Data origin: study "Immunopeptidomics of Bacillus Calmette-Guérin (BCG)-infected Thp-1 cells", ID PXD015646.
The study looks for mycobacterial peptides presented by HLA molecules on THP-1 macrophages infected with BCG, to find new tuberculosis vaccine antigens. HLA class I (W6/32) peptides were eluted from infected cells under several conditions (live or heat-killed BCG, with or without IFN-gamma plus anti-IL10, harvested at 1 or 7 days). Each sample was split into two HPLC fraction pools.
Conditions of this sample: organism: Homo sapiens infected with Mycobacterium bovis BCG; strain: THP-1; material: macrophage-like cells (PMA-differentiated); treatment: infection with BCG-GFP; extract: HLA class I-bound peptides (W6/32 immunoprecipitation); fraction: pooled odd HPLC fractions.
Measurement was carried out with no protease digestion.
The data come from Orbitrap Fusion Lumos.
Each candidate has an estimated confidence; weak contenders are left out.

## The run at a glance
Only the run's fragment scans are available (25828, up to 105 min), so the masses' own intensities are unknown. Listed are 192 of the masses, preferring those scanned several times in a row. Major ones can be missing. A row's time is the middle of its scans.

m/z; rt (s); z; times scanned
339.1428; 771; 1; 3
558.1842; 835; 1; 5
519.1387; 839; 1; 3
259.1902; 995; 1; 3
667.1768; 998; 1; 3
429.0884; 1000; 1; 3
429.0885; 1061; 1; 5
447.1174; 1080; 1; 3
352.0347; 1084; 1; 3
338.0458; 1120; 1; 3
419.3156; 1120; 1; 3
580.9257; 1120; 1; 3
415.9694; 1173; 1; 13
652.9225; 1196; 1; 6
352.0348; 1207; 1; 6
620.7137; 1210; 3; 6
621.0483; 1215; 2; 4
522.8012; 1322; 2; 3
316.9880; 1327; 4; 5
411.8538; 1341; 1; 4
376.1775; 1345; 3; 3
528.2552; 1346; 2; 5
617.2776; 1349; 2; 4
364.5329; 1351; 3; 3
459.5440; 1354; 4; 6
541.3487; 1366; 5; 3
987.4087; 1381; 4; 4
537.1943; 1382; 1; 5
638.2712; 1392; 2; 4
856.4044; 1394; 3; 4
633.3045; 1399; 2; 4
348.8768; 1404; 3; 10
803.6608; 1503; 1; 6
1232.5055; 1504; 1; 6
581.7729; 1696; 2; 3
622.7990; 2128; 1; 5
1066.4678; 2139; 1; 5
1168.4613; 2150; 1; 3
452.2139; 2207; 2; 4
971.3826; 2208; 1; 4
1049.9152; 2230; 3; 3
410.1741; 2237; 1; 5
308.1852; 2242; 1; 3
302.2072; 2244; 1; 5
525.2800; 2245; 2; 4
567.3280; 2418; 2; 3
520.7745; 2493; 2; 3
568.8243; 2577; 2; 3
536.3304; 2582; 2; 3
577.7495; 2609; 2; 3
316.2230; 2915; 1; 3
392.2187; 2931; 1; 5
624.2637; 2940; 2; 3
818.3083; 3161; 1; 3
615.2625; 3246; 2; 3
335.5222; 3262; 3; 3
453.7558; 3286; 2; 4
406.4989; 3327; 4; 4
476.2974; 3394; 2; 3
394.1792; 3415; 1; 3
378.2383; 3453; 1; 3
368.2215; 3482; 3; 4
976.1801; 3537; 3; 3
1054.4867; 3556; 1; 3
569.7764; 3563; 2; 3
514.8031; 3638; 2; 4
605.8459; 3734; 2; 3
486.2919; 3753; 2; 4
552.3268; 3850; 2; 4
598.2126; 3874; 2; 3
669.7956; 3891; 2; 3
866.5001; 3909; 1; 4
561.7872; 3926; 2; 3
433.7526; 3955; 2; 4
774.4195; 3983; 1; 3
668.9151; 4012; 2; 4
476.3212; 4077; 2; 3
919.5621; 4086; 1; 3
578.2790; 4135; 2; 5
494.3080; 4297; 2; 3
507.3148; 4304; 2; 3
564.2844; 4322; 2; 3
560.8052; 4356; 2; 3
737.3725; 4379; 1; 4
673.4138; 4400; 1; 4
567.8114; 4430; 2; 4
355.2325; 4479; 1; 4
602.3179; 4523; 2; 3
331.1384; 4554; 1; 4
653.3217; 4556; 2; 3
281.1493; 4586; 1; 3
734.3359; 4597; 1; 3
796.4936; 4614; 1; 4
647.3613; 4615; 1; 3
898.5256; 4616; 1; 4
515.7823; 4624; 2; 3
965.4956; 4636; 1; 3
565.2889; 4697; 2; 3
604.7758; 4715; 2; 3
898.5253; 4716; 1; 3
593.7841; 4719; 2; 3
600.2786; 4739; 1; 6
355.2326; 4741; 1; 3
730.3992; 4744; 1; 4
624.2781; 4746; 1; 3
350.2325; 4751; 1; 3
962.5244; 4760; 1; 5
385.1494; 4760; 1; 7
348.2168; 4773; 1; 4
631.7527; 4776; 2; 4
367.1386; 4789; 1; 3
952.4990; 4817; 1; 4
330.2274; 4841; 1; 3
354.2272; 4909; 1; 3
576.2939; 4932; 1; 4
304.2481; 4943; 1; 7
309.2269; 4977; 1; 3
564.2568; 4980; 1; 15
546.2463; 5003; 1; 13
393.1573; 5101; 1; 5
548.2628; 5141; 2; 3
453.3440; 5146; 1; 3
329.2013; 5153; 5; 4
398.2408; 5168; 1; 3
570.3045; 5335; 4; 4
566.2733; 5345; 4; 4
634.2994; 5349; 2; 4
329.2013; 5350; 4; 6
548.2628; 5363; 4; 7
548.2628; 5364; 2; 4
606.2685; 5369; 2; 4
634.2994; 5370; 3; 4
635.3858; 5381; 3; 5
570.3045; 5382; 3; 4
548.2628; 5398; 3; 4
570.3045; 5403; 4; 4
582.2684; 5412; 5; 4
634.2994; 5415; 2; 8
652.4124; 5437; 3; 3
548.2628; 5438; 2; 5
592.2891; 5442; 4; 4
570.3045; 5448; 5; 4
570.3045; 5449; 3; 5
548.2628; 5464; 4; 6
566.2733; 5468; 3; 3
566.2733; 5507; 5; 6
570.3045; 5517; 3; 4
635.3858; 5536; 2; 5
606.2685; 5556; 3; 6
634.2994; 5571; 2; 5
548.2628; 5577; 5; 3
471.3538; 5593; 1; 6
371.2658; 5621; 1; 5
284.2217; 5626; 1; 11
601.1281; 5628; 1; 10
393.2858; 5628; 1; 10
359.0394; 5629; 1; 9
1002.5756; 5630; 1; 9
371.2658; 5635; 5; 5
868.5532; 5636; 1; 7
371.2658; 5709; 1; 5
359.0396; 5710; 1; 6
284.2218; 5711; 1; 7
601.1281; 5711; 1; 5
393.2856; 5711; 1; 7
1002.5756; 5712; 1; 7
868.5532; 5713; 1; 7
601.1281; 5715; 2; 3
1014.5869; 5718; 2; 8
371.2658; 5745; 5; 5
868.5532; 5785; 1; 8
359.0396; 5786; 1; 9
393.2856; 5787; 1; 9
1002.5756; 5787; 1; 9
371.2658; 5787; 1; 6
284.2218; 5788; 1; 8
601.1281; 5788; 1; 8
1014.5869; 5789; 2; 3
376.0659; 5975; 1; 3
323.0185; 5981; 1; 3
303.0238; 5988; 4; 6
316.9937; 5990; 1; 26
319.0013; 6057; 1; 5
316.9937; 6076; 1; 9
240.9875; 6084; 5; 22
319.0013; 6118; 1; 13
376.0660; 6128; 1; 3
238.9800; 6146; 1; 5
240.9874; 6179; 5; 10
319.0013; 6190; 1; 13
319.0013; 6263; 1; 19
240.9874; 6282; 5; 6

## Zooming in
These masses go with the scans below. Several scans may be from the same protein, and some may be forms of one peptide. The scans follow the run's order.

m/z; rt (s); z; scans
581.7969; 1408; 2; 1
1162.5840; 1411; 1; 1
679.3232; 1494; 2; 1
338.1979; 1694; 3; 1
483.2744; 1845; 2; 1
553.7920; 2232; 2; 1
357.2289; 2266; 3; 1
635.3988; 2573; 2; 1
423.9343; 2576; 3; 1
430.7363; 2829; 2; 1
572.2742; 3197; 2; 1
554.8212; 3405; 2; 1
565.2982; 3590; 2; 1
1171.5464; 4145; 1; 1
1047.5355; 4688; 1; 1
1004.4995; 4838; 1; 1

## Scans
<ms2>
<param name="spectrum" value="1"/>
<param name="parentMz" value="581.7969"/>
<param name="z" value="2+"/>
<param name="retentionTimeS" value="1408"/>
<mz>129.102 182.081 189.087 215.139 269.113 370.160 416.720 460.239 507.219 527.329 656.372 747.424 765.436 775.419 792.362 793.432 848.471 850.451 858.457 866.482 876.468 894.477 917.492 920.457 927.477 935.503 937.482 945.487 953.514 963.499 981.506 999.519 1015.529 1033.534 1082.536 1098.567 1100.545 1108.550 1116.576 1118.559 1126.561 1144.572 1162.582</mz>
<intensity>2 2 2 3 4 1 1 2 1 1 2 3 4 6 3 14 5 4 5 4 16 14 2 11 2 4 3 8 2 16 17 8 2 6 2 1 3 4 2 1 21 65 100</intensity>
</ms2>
Peak annotations: 182.08 is y_1 | 269.11 is y_2 | 370.16 is y_3 | 507.22 is y_4 | 792.36 is y_6 | 920.46 is y_7 | 1033.53 is y_8 | 527.33 is b_4 | 656.37 is b_5 | 793.43 is b_6 | 894.48 is b_7 | 981.51 is b_8 | 1015.53 is y_8-H2O | 775.42 is b_6-H2O | 876.47 is b_7-H2O | 963.50 is b_8-H2O | 215.14 is a_2 | 765.44 is a_6 | 866.48 is a_7 | 953.51 is a_8 | 1162.58 is prec
Suggested sequence: ELKREHTSY
Confidence: 99%
Alternative assignments: none
Source protein: Structural maintenance of chromosomes protein 2 (SMC2, O95347, Homo sapiens)

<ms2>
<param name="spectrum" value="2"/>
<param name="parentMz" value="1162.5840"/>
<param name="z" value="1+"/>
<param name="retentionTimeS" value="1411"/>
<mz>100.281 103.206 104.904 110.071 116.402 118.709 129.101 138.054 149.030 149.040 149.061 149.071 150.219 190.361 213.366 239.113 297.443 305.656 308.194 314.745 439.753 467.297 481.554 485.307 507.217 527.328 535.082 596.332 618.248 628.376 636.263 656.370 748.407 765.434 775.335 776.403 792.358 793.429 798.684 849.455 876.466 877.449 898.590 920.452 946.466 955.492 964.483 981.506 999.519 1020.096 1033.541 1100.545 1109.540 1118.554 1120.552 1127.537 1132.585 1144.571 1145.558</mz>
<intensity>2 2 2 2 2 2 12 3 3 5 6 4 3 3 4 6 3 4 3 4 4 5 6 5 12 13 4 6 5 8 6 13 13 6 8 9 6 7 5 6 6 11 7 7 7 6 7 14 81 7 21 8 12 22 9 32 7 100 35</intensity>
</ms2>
Same neutral mass as scan 1, at another charge and at about the same time. The peaks in common include that scan's b_4, b_5, b_6, b_8, y_4, y_6, y_7 and y_8.
Peak annotations: 507.22 is y_4 | 636.26 is y_5 | 792.36 is y_6 | 920.45 is y_7 | 1033.54 is y_8 | 527.33 is b_4 | 656.37 is b_5 | 793.43 is b_6 | 981.51 is b_8 | 618.25 is y_5-H2O | 775.34 is y_6-NH3 | 776.40 is b_6-NH3 | 876.47 is b_7-H2O | 877.45 is b_7-NH3 | 964.48 is b_8-NH3 | 628.38 is a_5 | 765.43 is a_6 | 1144.57 is prec-H2O | 1145.56 is prec-NH3 | 239.11 is int HT | 110.07 is immonium H
Suggested sequence: ELKREHTSY
Confidence: 99%
Alternative assignments: none
Source protein: Structural maintenance of chromosomes protein 2 (SMC2, O95347, Homo sapiens)

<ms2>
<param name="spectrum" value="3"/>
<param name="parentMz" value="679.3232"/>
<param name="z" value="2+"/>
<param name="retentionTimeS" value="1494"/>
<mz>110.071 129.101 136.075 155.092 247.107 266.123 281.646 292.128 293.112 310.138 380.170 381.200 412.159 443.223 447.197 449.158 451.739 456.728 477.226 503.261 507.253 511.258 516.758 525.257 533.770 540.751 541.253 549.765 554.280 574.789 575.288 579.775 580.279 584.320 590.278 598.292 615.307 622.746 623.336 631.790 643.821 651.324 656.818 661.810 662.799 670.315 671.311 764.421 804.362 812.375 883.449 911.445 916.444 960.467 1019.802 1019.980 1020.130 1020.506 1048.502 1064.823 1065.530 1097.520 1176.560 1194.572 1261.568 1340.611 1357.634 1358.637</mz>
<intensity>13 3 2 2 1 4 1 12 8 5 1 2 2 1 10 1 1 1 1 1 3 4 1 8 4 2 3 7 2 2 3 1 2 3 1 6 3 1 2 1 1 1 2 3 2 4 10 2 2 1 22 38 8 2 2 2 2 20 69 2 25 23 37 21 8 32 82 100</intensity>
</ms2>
Peak annotations: 310.14 is y_2 | 447.20 is y_3 | 804.36 is y_8 | 960.47 is y_9 | 1097.52 is y_10 | 1194.57 is y_11 | 554.28 is b_4 | 812.38 is b_8 | 911.45 is b_9 | 1048.50 is b_10 | 1176.56 is b_11 | 292.13 is y_2-H2O | 293.11 is y_2-NH3 | 540.75 is y_10-NH3(2+) | 380.17 is b_3-H2O | 579.78 is b_11-H2O(2+) | 883.45 is a_9 | 1020.51 is a_10 | 670.32 is prec-H2O(2+) | 1357.63 is prec | 110.07 is immonium H | 136.08 is immonium Y | 1358.64 is prec M+1
Suggested sequence: YPHRGSGGVHQY
Confidence: 99%
Alternative assignments: none
Source protein: Histone-lysine N-methyltransferase SETD5 (SETD5, Q9C0A6, Homo sapiens)

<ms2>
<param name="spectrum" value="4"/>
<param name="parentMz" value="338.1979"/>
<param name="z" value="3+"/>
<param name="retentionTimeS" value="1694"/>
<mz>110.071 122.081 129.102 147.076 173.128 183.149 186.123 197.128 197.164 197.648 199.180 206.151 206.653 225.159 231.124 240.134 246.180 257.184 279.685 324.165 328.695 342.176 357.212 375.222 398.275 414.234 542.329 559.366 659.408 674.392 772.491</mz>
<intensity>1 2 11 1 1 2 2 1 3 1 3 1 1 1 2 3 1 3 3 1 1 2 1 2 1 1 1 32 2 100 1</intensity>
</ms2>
Peak annotations: 342.18 is y_3 | 324.17 is y_3-H2O | 199.18 is a_2 | 110.07 is immonium H
Suggested sequence: ILSSAAKHSV
Confidence: 60%
Alternative assignments: none
Source protein: COMM domain-containing protein 4 (COMMD4, Q9H0A8, Homo sapiens), if the peptide is right

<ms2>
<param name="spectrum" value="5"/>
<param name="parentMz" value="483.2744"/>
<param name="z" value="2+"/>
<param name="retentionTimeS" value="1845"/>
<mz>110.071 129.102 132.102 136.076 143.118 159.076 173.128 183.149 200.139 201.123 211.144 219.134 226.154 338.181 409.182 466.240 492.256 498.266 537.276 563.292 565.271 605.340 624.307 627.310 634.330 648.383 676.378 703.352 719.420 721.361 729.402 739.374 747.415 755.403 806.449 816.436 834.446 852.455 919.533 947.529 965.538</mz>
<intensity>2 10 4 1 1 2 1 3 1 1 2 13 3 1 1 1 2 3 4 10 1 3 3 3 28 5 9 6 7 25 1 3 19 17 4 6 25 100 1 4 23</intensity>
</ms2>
Peak annotations: 132.10 is y_1 | 219.13 is y_2 | 498.27 is y_5 | 627.31 is y_6 | 755.40 is y_7 | 852.46 is y_8 | 211.14 is b_2 | 605.34 is b_5 | 676.38 is b_6 | 747.42 is b_7 | 834.45 is b_8 | 201.12 is y_2-H2O | 729.40 is b_7-H2O | 816.44 is b_8-H2O | 183.15 is a_2 | 648.38 is a_6 | 719.42 is a_7 | 806.45 is a_8 | 965.54 is prec | 159.08 is int AS | 226.15 is int PK | 409.18 is int EHAA | 466.24 is int KEHA | 492.26 is int PKEH | 563.29 is int PKEHA | 634.33 is int PKEHAA | 110.07 is immonium H
Suggested sequence: LPKEHAASL
Confidence: 99%
Alternative assignments: none
Source protein: COMM domain-containing protein 4 (COMMD4, Q9H0A8, Homo sapiens)

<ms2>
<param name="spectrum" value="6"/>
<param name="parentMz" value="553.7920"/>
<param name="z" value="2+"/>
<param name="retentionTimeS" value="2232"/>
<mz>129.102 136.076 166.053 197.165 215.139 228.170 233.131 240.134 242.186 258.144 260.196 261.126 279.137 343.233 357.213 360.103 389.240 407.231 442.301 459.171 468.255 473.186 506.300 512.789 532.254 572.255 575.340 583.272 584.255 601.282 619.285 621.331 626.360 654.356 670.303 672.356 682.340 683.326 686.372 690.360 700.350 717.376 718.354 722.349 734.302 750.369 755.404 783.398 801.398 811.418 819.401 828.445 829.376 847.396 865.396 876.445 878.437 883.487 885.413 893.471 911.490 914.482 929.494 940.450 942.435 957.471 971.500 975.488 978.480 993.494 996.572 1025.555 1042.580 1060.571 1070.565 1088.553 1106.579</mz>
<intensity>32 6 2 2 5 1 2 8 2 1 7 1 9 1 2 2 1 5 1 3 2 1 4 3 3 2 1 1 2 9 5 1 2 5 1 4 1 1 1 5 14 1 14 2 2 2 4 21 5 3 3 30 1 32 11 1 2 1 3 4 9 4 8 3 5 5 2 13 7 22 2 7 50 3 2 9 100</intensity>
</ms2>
Peak annotations: 279.14 is y_2 | 407.23 is y_3 | 506.30 is y_4 | 621.33 is y_5 | 750.37 is y_6 | 865.40 is y_7 | 978.48 is y_8 | 242.19 is b_2 | 357.21 is b_3 | 601.28 is b_5 | 700.35 is b_6 | 828.45 is b_7 | 975.49 is b_8 | 215.14 is y_2-CH4SO | 261.13 is y_2-H2O | 343.23 is y_3-CH4SO | 442.30 is y_4-CH4SO | 686.37 is y_6-CH4SO | 801.40 is y_7-CH4SO | 914.48 is y_8-CH4SO | 583.27 is b_5-H2O | 584.26 is b_5-NH3 | 682.34 is b_6-H2O | 683.33 is b_6-NH3 | 811.42 is b_7-NH3 | 957.47 is b_8-H2O | 672.36 is a_6 | 1106.58 is prec | 360.10 is int DED | 459.17 is int DEDV | 473.19 is int LDED
Suggested sequence: KLDEDVKM[Oxidation]I
Confidence: 99%
Alternative assignments: none
Source protein: Nuclear transcription factor Y subunit gamma (NFYC, Q13952, Homo sapiens)
Apparently also in the isolation window: RM[Oxidation]LDSVEKL (2+, m/z 553.80): 260.20 is y_2 | 389.24 is y_3 | 532.25 is b_4 | 575.34 is y_5 | 619.29 is b_5 | 718.35 is b_6 | 847.40 is b_7

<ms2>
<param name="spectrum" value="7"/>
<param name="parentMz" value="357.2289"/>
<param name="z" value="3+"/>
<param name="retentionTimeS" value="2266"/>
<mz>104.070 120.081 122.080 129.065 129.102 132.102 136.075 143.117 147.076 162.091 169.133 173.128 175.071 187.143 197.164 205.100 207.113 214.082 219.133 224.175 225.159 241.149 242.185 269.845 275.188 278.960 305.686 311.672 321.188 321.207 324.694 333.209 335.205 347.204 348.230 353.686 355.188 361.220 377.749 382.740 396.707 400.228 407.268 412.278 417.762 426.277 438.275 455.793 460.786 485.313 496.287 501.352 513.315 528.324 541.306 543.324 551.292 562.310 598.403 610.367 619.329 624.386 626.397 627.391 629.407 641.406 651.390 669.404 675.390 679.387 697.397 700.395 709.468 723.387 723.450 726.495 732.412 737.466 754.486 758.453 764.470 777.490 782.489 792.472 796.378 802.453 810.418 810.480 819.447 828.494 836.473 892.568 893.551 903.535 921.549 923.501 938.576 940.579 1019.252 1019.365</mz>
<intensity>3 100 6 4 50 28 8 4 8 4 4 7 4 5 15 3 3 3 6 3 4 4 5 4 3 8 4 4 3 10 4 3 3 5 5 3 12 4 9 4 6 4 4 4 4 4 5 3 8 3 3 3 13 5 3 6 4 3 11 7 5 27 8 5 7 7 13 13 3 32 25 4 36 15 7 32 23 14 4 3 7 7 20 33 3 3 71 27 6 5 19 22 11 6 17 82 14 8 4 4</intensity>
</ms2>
Peak annotations: 132.10 is y_1 | 219.13 is y_2 | 700.40 is y_6 | 828.49 is y_7 | 242.19 is b_2 | 641.41 is b_5 | 321.21 is b_5(2+) | 754.49 is b_6 | 377.75 is b_6(2+) | 426.28 is b_7(2+) | 938.58 is b_8 | 810.48 is y_7-H2O | 224.18 is b_2-H2O | 225.16 is b_2-NH3 | 624.39 is b_5-NH3 | 737.47 is b_6-NH3 | 417.76 is b_7-NH3(2+) | 921.55 is b_8-NH3 | 460.79 is b_8-H2O(2+) | 726.50 is a_6
Suggested sequence: KLKDRLPSI
Confidence: 99%
Alternative assignments: none
Source protein: Protein LBH (LBH, Q53QV2, Homo sapiens)

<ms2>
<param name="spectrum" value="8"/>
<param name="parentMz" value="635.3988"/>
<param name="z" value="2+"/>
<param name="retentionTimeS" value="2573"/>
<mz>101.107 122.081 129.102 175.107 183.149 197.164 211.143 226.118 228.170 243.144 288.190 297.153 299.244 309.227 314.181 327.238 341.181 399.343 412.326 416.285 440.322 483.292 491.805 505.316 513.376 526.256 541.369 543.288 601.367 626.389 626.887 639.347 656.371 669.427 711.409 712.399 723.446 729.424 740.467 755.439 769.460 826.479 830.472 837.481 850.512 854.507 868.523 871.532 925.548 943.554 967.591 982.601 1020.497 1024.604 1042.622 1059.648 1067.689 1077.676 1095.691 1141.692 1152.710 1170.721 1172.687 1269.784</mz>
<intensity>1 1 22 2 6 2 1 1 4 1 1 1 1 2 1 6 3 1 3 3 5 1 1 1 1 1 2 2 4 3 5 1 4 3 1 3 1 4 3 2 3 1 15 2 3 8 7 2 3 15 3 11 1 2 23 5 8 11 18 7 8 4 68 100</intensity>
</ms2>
Peak annotations: 175.11 is y_2 | 288.19 is y_3 | 416.29 is y_4 | 601.37 is y_6 | 729.42 is y_7 | 830.47 is y_8 | 943.55 is y_9 | 1042.62 is y_10 | 1141.69 is y_11 | 228.17 is b_2 | 327.24 is b_3 | 440.32 is b_4 | 541.37 is b_5 | 669.43 is b_6 | 740.47 is b_7 | 854.51 is b_8 | 982.60 is b_9 | 491.81 is b_9(2+) | 1095.69 is b_10 | 1152.71 is b_11 | 712.40 is y_7-NH3 | 925.55 is y_9-H2O | 1024.60 is y_10-H2O | 211.14 is b_2-NH3 | 309.23 is b_3-H2O | 837.48 is b_8-NH3 | 483.29 is b_9-NH3(2+) | 1077.68 is b_10-H2O | 101.11 is a_1 | 299.24 is a_3 | 412.33 is a_4 | 513.38 is a_5 | 1067.69 is a_10 | 626.39 is prec-H2O(2+) | 626.89 is prec-NH3(2+) | 1269.78 is prec | 243.14 is int NK | 314.18 is int ANK
Suggested sequence: KVVLTQANKLGV
Confidence: 99%
Alternative assignments: none
Source protein: Protein transport protein Sec31A (SEC31A, O94979, Homo sapiens)

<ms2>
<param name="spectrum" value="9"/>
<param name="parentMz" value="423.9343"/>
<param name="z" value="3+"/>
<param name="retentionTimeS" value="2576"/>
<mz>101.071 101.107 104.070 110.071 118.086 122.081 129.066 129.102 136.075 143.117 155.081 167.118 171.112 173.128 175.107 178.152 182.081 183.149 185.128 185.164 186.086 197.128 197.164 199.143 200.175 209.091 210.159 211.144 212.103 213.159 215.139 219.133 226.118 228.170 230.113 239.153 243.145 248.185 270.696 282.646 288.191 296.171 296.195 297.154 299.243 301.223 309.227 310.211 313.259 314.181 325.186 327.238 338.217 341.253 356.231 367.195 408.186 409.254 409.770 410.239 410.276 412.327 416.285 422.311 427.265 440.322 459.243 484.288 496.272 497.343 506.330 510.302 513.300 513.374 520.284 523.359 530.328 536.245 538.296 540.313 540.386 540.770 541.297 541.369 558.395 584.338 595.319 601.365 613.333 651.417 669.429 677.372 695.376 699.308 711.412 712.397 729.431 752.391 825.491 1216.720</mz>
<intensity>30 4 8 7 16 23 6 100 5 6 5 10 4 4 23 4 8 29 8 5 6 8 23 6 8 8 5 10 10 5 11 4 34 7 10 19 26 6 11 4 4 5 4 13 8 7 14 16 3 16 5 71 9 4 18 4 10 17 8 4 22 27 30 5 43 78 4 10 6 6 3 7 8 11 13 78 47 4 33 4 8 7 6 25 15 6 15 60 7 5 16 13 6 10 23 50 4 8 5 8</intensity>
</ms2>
Same neutral mass as scan 8, at another charge and at about the same time. The peaks in common include scan 8's b_3, b_4, b_5, b_6, y_2, y_3, y_4 and y_6.
Peak annotations: 118.09 is y_1 | 175.11 is y_2 | 288.19 is y_3 | 416.29 is y_4 | 530.33 is y_5 | 601.37 is y_6 | 228.17 is b_2 | 327.24 is b_3 | 440.32 is b_4 | 541.37 is b_5 | 669.43 is b_6 | 513.30 is y_5-NH3 | 584.34 is y_6-NH3 | 712.40 is y_7-NH3 | 210.16 is b_2-H2O | 211.14 is b_2-NH3 | 309.23 is b_3-H2O | 310.21 is b_3-NH3 | 422.31 is b_4-H2O | 523.36 is b_5-H2O | 651.42 is b_6-H2O | 101.11 is a_1 | 200.18 is a_2 | 299.24 is a_3 | 412.33 is a_4 | 513.37 is a_5 | 314.18 is int ANK | 356.23 is int NKL | 427.27 is int ANKL | 101.07 is immonium Q
Suggested sequence: KVVLTQANKLGV
Confidence: 99%
Alternative assignments: none
Source protein: Protein transport protein Sec31A (SEC31A, O94979, Homo sapiens)

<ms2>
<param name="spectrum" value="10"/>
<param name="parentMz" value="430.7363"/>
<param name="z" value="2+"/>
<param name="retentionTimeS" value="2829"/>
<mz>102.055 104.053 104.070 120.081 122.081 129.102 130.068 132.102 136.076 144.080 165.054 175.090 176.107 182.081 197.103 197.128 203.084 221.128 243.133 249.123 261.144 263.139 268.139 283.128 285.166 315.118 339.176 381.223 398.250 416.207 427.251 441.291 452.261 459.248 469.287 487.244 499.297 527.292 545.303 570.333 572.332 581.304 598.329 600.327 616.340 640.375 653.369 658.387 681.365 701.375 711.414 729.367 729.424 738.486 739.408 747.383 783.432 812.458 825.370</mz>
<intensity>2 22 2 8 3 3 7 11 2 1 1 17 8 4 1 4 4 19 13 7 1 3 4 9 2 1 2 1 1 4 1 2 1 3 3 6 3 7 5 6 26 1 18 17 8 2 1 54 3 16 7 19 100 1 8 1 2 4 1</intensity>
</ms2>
Peak annotations: 132.10 is y_1 | 261.14 is y_2 | 658.39 is y_6 | 729.42 is y_7 | 203.08 is b_2 | 416.21 is b_4 | 487.24 is b_5 | 600.33 is b_6 | 729.37 is b_7 | 243.13 is y_2-H2O | 427.25 is y_4-H2O | 640.38 is y_6-H2O | 711.41 is y_7-H2O | 175.09 is a_2 | 459.25 is a_5 | 572.33 is a_6 | 701.38 is a_7 | 285.17 is int AGR | 398.25 is int GRAL | 102.06 is immonium E | 104.05 is immonium M
Suggested sequence: MAGRALEL
Confidence: 99%
Alternative assignments: none
Source protein: 18S rRNA (guanine-N(7))-methyltransferase (BUD23, O43709, Homo sapiens)

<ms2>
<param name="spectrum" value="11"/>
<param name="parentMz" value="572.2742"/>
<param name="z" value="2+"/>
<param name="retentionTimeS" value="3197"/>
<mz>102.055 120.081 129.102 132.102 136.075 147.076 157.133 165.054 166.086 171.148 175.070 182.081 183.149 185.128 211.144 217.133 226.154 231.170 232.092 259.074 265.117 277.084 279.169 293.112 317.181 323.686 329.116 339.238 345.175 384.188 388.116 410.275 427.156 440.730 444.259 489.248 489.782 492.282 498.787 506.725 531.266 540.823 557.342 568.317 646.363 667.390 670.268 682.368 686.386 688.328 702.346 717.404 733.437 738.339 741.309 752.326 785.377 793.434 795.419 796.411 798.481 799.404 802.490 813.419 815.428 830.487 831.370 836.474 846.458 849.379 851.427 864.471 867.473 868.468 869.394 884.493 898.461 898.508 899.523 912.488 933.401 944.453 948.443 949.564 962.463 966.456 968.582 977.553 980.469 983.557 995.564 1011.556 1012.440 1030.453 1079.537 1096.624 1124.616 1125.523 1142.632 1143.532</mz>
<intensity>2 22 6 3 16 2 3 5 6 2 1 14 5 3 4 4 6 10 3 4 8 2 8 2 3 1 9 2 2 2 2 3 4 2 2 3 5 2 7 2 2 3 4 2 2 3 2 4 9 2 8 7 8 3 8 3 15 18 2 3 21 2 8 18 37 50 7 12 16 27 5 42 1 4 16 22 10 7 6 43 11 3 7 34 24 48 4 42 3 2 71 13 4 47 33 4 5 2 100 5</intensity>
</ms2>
Peak annotations: 182.08 is y_1 | 329.12 is y_2 | 933.40 is y_7 | 1030.45 is y_8 | 211.14 is b_2 | 339.24 is b_3 | 410.28 is b_4 | 557.34 is b_5 | 686.39 is b_6 | 815.43 is b_7 | 962.46 is b_8 | 265.12 is y_2-CH4SO | 670.27 is y_5-CH4SO | 741.31 is y_6-CH4SO | 966.46 is y_8-CH4SO | 1012.44 is y_8-H2O | 506.73 is y_8-H2O(2+) | 898.46 is b_8-CH4SO | 944.45 is b_8-H2O | 183.15 is a_2 | 1143.53 is prec | 102.06 is immonium E | 120.08 is immonium F | 136.08 is immonium Y
Suggested sequence: LPKAFEEM[Oxidation]Y
Confidence: 99%
Alternative assignments: none
Source protein: Tudor domain-containing protein 7 (TDRD7, Q8NHU6, Homo sapiens)
Apparently also in the isolation window: FPYRTKALF (2+, m/z 571.82): 166.09 is y_1 | 279.17 is y_2 | 793.43 is b_6 | 864.47 is b_7 | 898.51 is y_7 | 977.55 is b_8 | 995.56 is y_8

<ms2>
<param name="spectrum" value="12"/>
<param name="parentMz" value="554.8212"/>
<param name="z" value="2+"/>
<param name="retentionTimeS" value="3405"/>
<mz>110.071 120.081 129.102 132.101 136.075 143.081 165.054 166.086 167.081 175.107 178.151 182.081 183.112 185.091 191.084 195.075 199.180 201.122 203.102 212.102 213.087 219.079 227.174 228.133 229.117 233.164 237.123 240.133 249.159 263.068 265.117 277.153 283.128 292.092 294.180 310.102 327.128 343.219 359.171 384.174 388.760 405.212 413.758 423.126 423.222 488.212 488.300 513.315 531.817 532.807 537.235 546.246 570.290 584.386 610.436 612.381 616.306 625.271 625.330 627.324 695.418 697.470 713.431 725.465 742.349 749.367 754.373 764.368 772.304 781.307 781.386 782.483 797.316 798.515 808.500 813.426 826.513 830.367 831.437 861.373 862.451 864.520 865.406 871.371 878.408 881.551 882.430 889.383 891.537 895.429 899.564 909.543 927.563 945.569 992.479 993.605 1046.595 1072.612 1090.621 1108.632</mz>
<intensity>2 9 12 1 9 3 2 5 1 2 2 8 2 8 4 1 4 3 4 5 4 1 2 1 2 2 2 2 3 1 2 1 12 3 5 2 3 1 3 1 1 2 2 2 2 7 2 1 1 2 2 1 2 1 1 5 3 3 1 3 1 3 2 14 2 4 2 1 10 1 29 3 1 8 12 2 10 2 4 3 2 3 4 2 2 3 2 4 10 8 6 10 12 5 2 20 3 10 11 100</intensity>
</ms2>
Peak annotations: 182.08 is y_1 | 283.13 is y_2 | 384.17 is y_3 | 993.61 is y_8 | 229.12 is b_2 | 513.32 is b_4 | 612.38 is b_5 | 725.47 is b_6 | 826.51 is b_7 | 413.76 is b_7(2+) | 927.56 is b_8 | 265.12 is y_2-H2O | 488.30 is y_8-H2O(2+) | 808.50 is b_7-H2O | 909.54 is b_8-H2O | 201.12 is a_2 | 584.39 is a_5 | 697.47 is a_6 | 798.52 is a_7 | 899.56 is a_8 | 1108.63 is prec | 136.08 is immonium Y
Suggested sequence: DLRKVLTTY
Confidence: 99%
Alternative assignments: none
Source protein: Pecanex-like protein 1 (PCNX1, Q96RV3, Homo sapiens)
Apparently also in the isolation window: DPNPNFEKF (2+, m/z 554.26): 166.09 is y_1 | 213.09 is b_2 | 294.18 is y_2 | 327.13 is b_3 | 423.22 is y_3 | 570.29 is y_4 | 781.39 is y_6 | 895.43 is y_7 | 992.48 is y_8

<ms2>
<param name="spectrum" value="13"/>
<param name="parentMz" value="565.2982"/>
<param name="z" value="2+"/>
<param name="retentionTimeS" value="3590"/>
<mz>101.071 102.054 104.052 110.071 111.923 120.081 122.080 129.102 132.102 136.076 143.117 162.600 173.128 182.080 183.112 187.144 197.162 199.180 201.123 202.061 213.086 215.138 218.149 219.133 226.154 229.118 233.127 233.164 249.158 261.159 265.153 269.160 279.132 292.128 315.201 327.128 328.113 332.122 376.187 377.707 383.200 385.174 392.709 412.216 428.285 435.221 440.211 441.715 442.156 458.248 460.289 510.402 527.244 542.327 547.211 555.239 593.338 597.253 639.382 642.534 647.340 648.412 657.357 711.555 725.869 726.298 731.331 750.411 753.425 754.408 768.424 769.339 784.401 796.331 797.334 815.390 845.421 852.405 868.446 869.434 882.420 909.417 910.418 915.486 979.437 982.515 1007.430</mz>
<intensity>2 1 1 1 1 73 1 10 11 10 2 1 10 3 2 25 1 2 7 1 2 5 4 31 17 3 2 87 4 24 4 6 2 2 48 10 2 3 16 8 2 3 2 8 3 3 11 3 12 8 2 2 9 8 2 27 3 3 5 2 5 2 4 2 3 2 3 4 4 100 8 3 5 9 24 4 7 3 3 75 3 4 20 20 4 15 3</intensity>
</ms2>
Peak annotations: no assignments
Suggested sequence: no peptide assigned

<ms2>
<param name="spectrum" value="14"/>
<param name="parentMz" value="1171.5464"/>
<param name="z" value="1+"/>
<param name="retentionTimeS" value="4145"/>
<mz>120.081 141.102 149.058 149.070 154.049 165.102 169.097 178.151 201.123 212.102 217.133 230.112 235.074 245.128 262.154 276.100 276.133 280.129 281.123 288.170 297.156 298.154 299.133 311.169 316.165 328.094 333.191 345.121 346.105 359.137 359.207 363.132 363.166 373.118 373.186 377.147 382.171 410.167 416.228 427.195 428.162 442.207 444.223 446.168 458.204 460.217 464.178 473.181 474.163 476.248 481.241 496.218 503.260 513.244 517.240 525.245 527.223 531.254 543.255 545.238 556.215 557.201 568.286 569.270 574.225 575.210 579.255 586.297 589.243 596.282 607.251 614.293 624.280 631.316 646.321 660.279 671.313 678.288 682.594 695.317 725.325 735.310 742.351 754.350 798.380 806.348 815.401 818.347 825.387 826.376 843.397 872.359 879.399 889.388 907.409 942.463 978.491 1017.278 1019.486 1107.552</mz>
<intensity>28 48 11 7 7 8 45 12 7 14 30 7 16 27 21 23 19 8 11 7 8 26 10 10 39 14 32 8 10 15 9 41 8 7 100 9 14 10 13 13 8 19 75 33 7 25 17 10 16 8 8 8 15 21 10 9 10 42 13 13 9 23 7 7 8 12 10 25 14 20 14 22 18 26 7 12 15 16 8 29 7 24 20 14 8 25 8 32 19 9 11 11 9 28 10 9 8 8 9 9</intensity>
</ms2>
Peak annotations: 169.10 is b_2 | 316.17 is b_3 | 444.22 is b_4 | 531.25 is b_5 | 678.29 is b_6 | 806.35 is b_7 | 476.25 is y_4-H2O | 513.24 is b_5-H2O | 614.29 is b_6-CH4SO | 660.28 is b_6-H2O | 742.35 is b_7-CH4SO | 843.40 is b_8-CH4SO | 889.39 is b_8-H2O | 942.46 is b_9-CH4SO | 141.10 is a_2 | 288.17 is a_3 | 416.23 is a_4 | 503.26 is a_5 | 345.12 is int QSM[Oxidation]-H2O | 359.14 is int M[Oxidation]QT-H2O | 363.13 is int QSM[Oxidation] | 363.17 is int FQS | 373.19 is int PFQ | 377.15 is int M[Oxidation]QT | 460.22 is int PFQS | 464.18 is int SM[Oxidation]QT | 607.25 is int PFQSM[Oxidation] | 735.31 is int PFQSM[Oxidation]Q | 120.08 is immonium F
Suggested sequence: APFQSM[Oxidation]QTVF
Confidence: 99%
Alternative assignments: none
Source protein: Caprin-1 (CAPRIN1, Q14444, Homo sapiens)

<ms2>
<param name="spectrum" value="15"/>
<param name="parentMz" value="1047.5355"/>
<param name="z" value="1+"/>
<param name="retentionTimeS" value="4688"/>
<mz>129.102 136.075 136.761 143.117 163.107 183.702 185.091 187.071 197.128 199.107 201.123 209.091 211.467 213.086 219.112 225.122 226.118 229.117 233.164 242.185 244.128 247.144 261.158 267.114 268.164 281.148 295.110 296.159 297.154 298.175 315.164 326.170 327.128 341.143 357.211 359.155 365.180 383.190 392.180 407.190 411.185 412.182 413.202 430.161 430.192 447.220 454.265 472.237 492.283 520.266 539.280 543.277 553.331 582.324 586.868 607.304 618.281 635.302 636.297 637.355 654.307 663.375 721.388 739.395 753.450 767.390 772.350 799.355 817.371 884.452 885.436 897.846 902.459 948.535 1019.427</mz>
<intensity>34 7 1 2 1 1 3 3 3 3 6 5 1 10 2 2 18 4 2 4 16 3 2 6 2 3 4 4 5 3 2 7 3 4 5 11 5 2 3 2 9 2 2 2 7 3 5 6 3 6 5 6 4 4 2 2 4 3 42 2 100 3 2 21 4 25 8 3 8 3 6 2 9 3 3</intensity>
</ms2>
Peak annotations: 281.15 is y_2 | 637.36 is y_5 | 225.12 is b_2 | 296.16 is b_3 | 411.19 is b_4 | 539.28 is b_5 | 654.31 is b_6 | 767.39 is b_7 | 636.30 is b_6-H2O | 197.13 is a_2 | 268.16 is a_3 | 383.19 is a_4 | 739.40 is a_7 | 315.16 is int ADK | 357.21 is int KDL | 359.16 is int DKD | 392.18 is int DLY | 430.19 is int ADKD | 472.24 is int DKDL | 136.08 is immonium Y
Suggested sequence: [Gln->pyro-Glu]-QLADKDLYV
Confidence: 99%
Alternative assignments: none
Source protein: Outer dense fiber protein 2 (ODF2, Q5BJF6, Homo sapiens)

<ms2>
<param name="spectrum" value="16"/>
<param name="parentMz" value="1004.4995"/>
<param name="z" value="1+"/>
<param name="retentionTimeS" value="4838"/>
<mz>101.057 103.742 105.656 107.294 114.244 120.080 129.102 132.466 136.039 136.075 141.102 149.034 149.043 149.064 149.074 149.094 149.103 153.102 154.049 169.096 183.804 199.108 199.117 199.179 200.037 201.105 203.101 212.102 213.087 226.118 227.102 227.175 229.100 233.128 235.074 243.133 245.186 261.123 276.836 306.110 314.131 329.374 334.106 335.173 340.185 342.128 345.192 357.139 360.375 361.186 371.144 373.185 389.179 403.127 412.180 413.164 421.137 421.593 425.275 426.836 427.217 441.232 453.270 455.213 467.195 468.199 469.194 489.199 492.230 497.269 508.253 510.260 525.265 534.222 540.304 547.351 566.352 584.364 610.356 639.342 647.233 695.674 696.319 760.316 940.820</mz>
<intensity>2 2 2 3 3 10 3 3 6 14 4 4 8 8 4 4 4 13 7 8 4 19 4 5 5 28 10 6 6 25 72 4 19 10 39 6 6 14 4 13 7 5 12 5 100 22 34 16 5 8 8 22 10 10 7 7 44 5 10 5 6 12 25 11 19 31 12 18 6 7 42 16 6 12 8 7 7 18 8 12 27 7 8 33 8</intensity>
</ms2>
Peak annotations: 245.19 is y_2 | 584.36 is y_5 | 235.07 is b_2 | 306.11 is b_3 | 421.14 is b_4 | 647.23 is b_6 | 760.32 is b_7 | 227.18 is y_2-H2O | 566.35 is y_5-H2O | 357.14 is b_4-CH4SO | 403.13 is b_4-H2O | 696.32 is b_7-CH4SO
Suggested sequence: SM[Oxidation]ADPELLL
Confidence: 99%
Alternative assignments: none
Source protein: Protein transport protein Sec31A (SEC31A, O94979, Homo sapiens)

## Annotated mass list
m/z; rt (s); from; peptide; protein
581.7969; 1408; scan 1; ELKREHTSY; SMC2
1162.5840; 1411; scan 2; ELKREHTSY; SMC2
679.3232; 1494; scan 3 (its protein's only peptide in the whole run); YPHRGSGGVHQY; SETD5 (rests on one peptide)
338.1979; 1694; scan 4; ILSSAAKHSV (uncertain); COMMD4, if the peptide is right
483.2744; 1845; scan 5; LPKEHAASL; COMMD4
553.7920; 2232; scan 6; KLDEDVKM[Oxidation]I; NFYC
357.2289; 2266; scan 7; KLKDRLPSI; LBH
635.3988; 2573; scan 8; KVVLTQANKLGV; SEC31A
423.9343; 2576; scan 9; KVVLTQANKLGV; SEC31A
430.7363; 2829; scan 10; MAGRALEL; BUD23
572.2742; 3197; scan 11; LPKAFEEM[Oxidation]Y; TDRD7
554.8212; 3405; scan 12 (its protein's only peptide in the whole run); DLRKVLTTY; PCNX1 (rests on one peptide)
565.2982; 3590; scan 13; unknown; -
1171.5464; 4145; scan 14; APFQSM[Oxidation]QTVF; CAPRIN1
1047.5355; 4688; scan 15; [Gln->pyro-Glu]-QLADKDLYV; ODF2
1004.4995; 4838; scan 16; SM[Oxidation]ADPELLL; SEC31A

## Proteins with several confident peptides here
- Scans 8, 9 and 16: 2 peptides of Protein transport protein Sec31A (SEC31A, O94979, Homo sapiens). These scans cover residues 269-277 and 1209-1220 of its 1220 residues.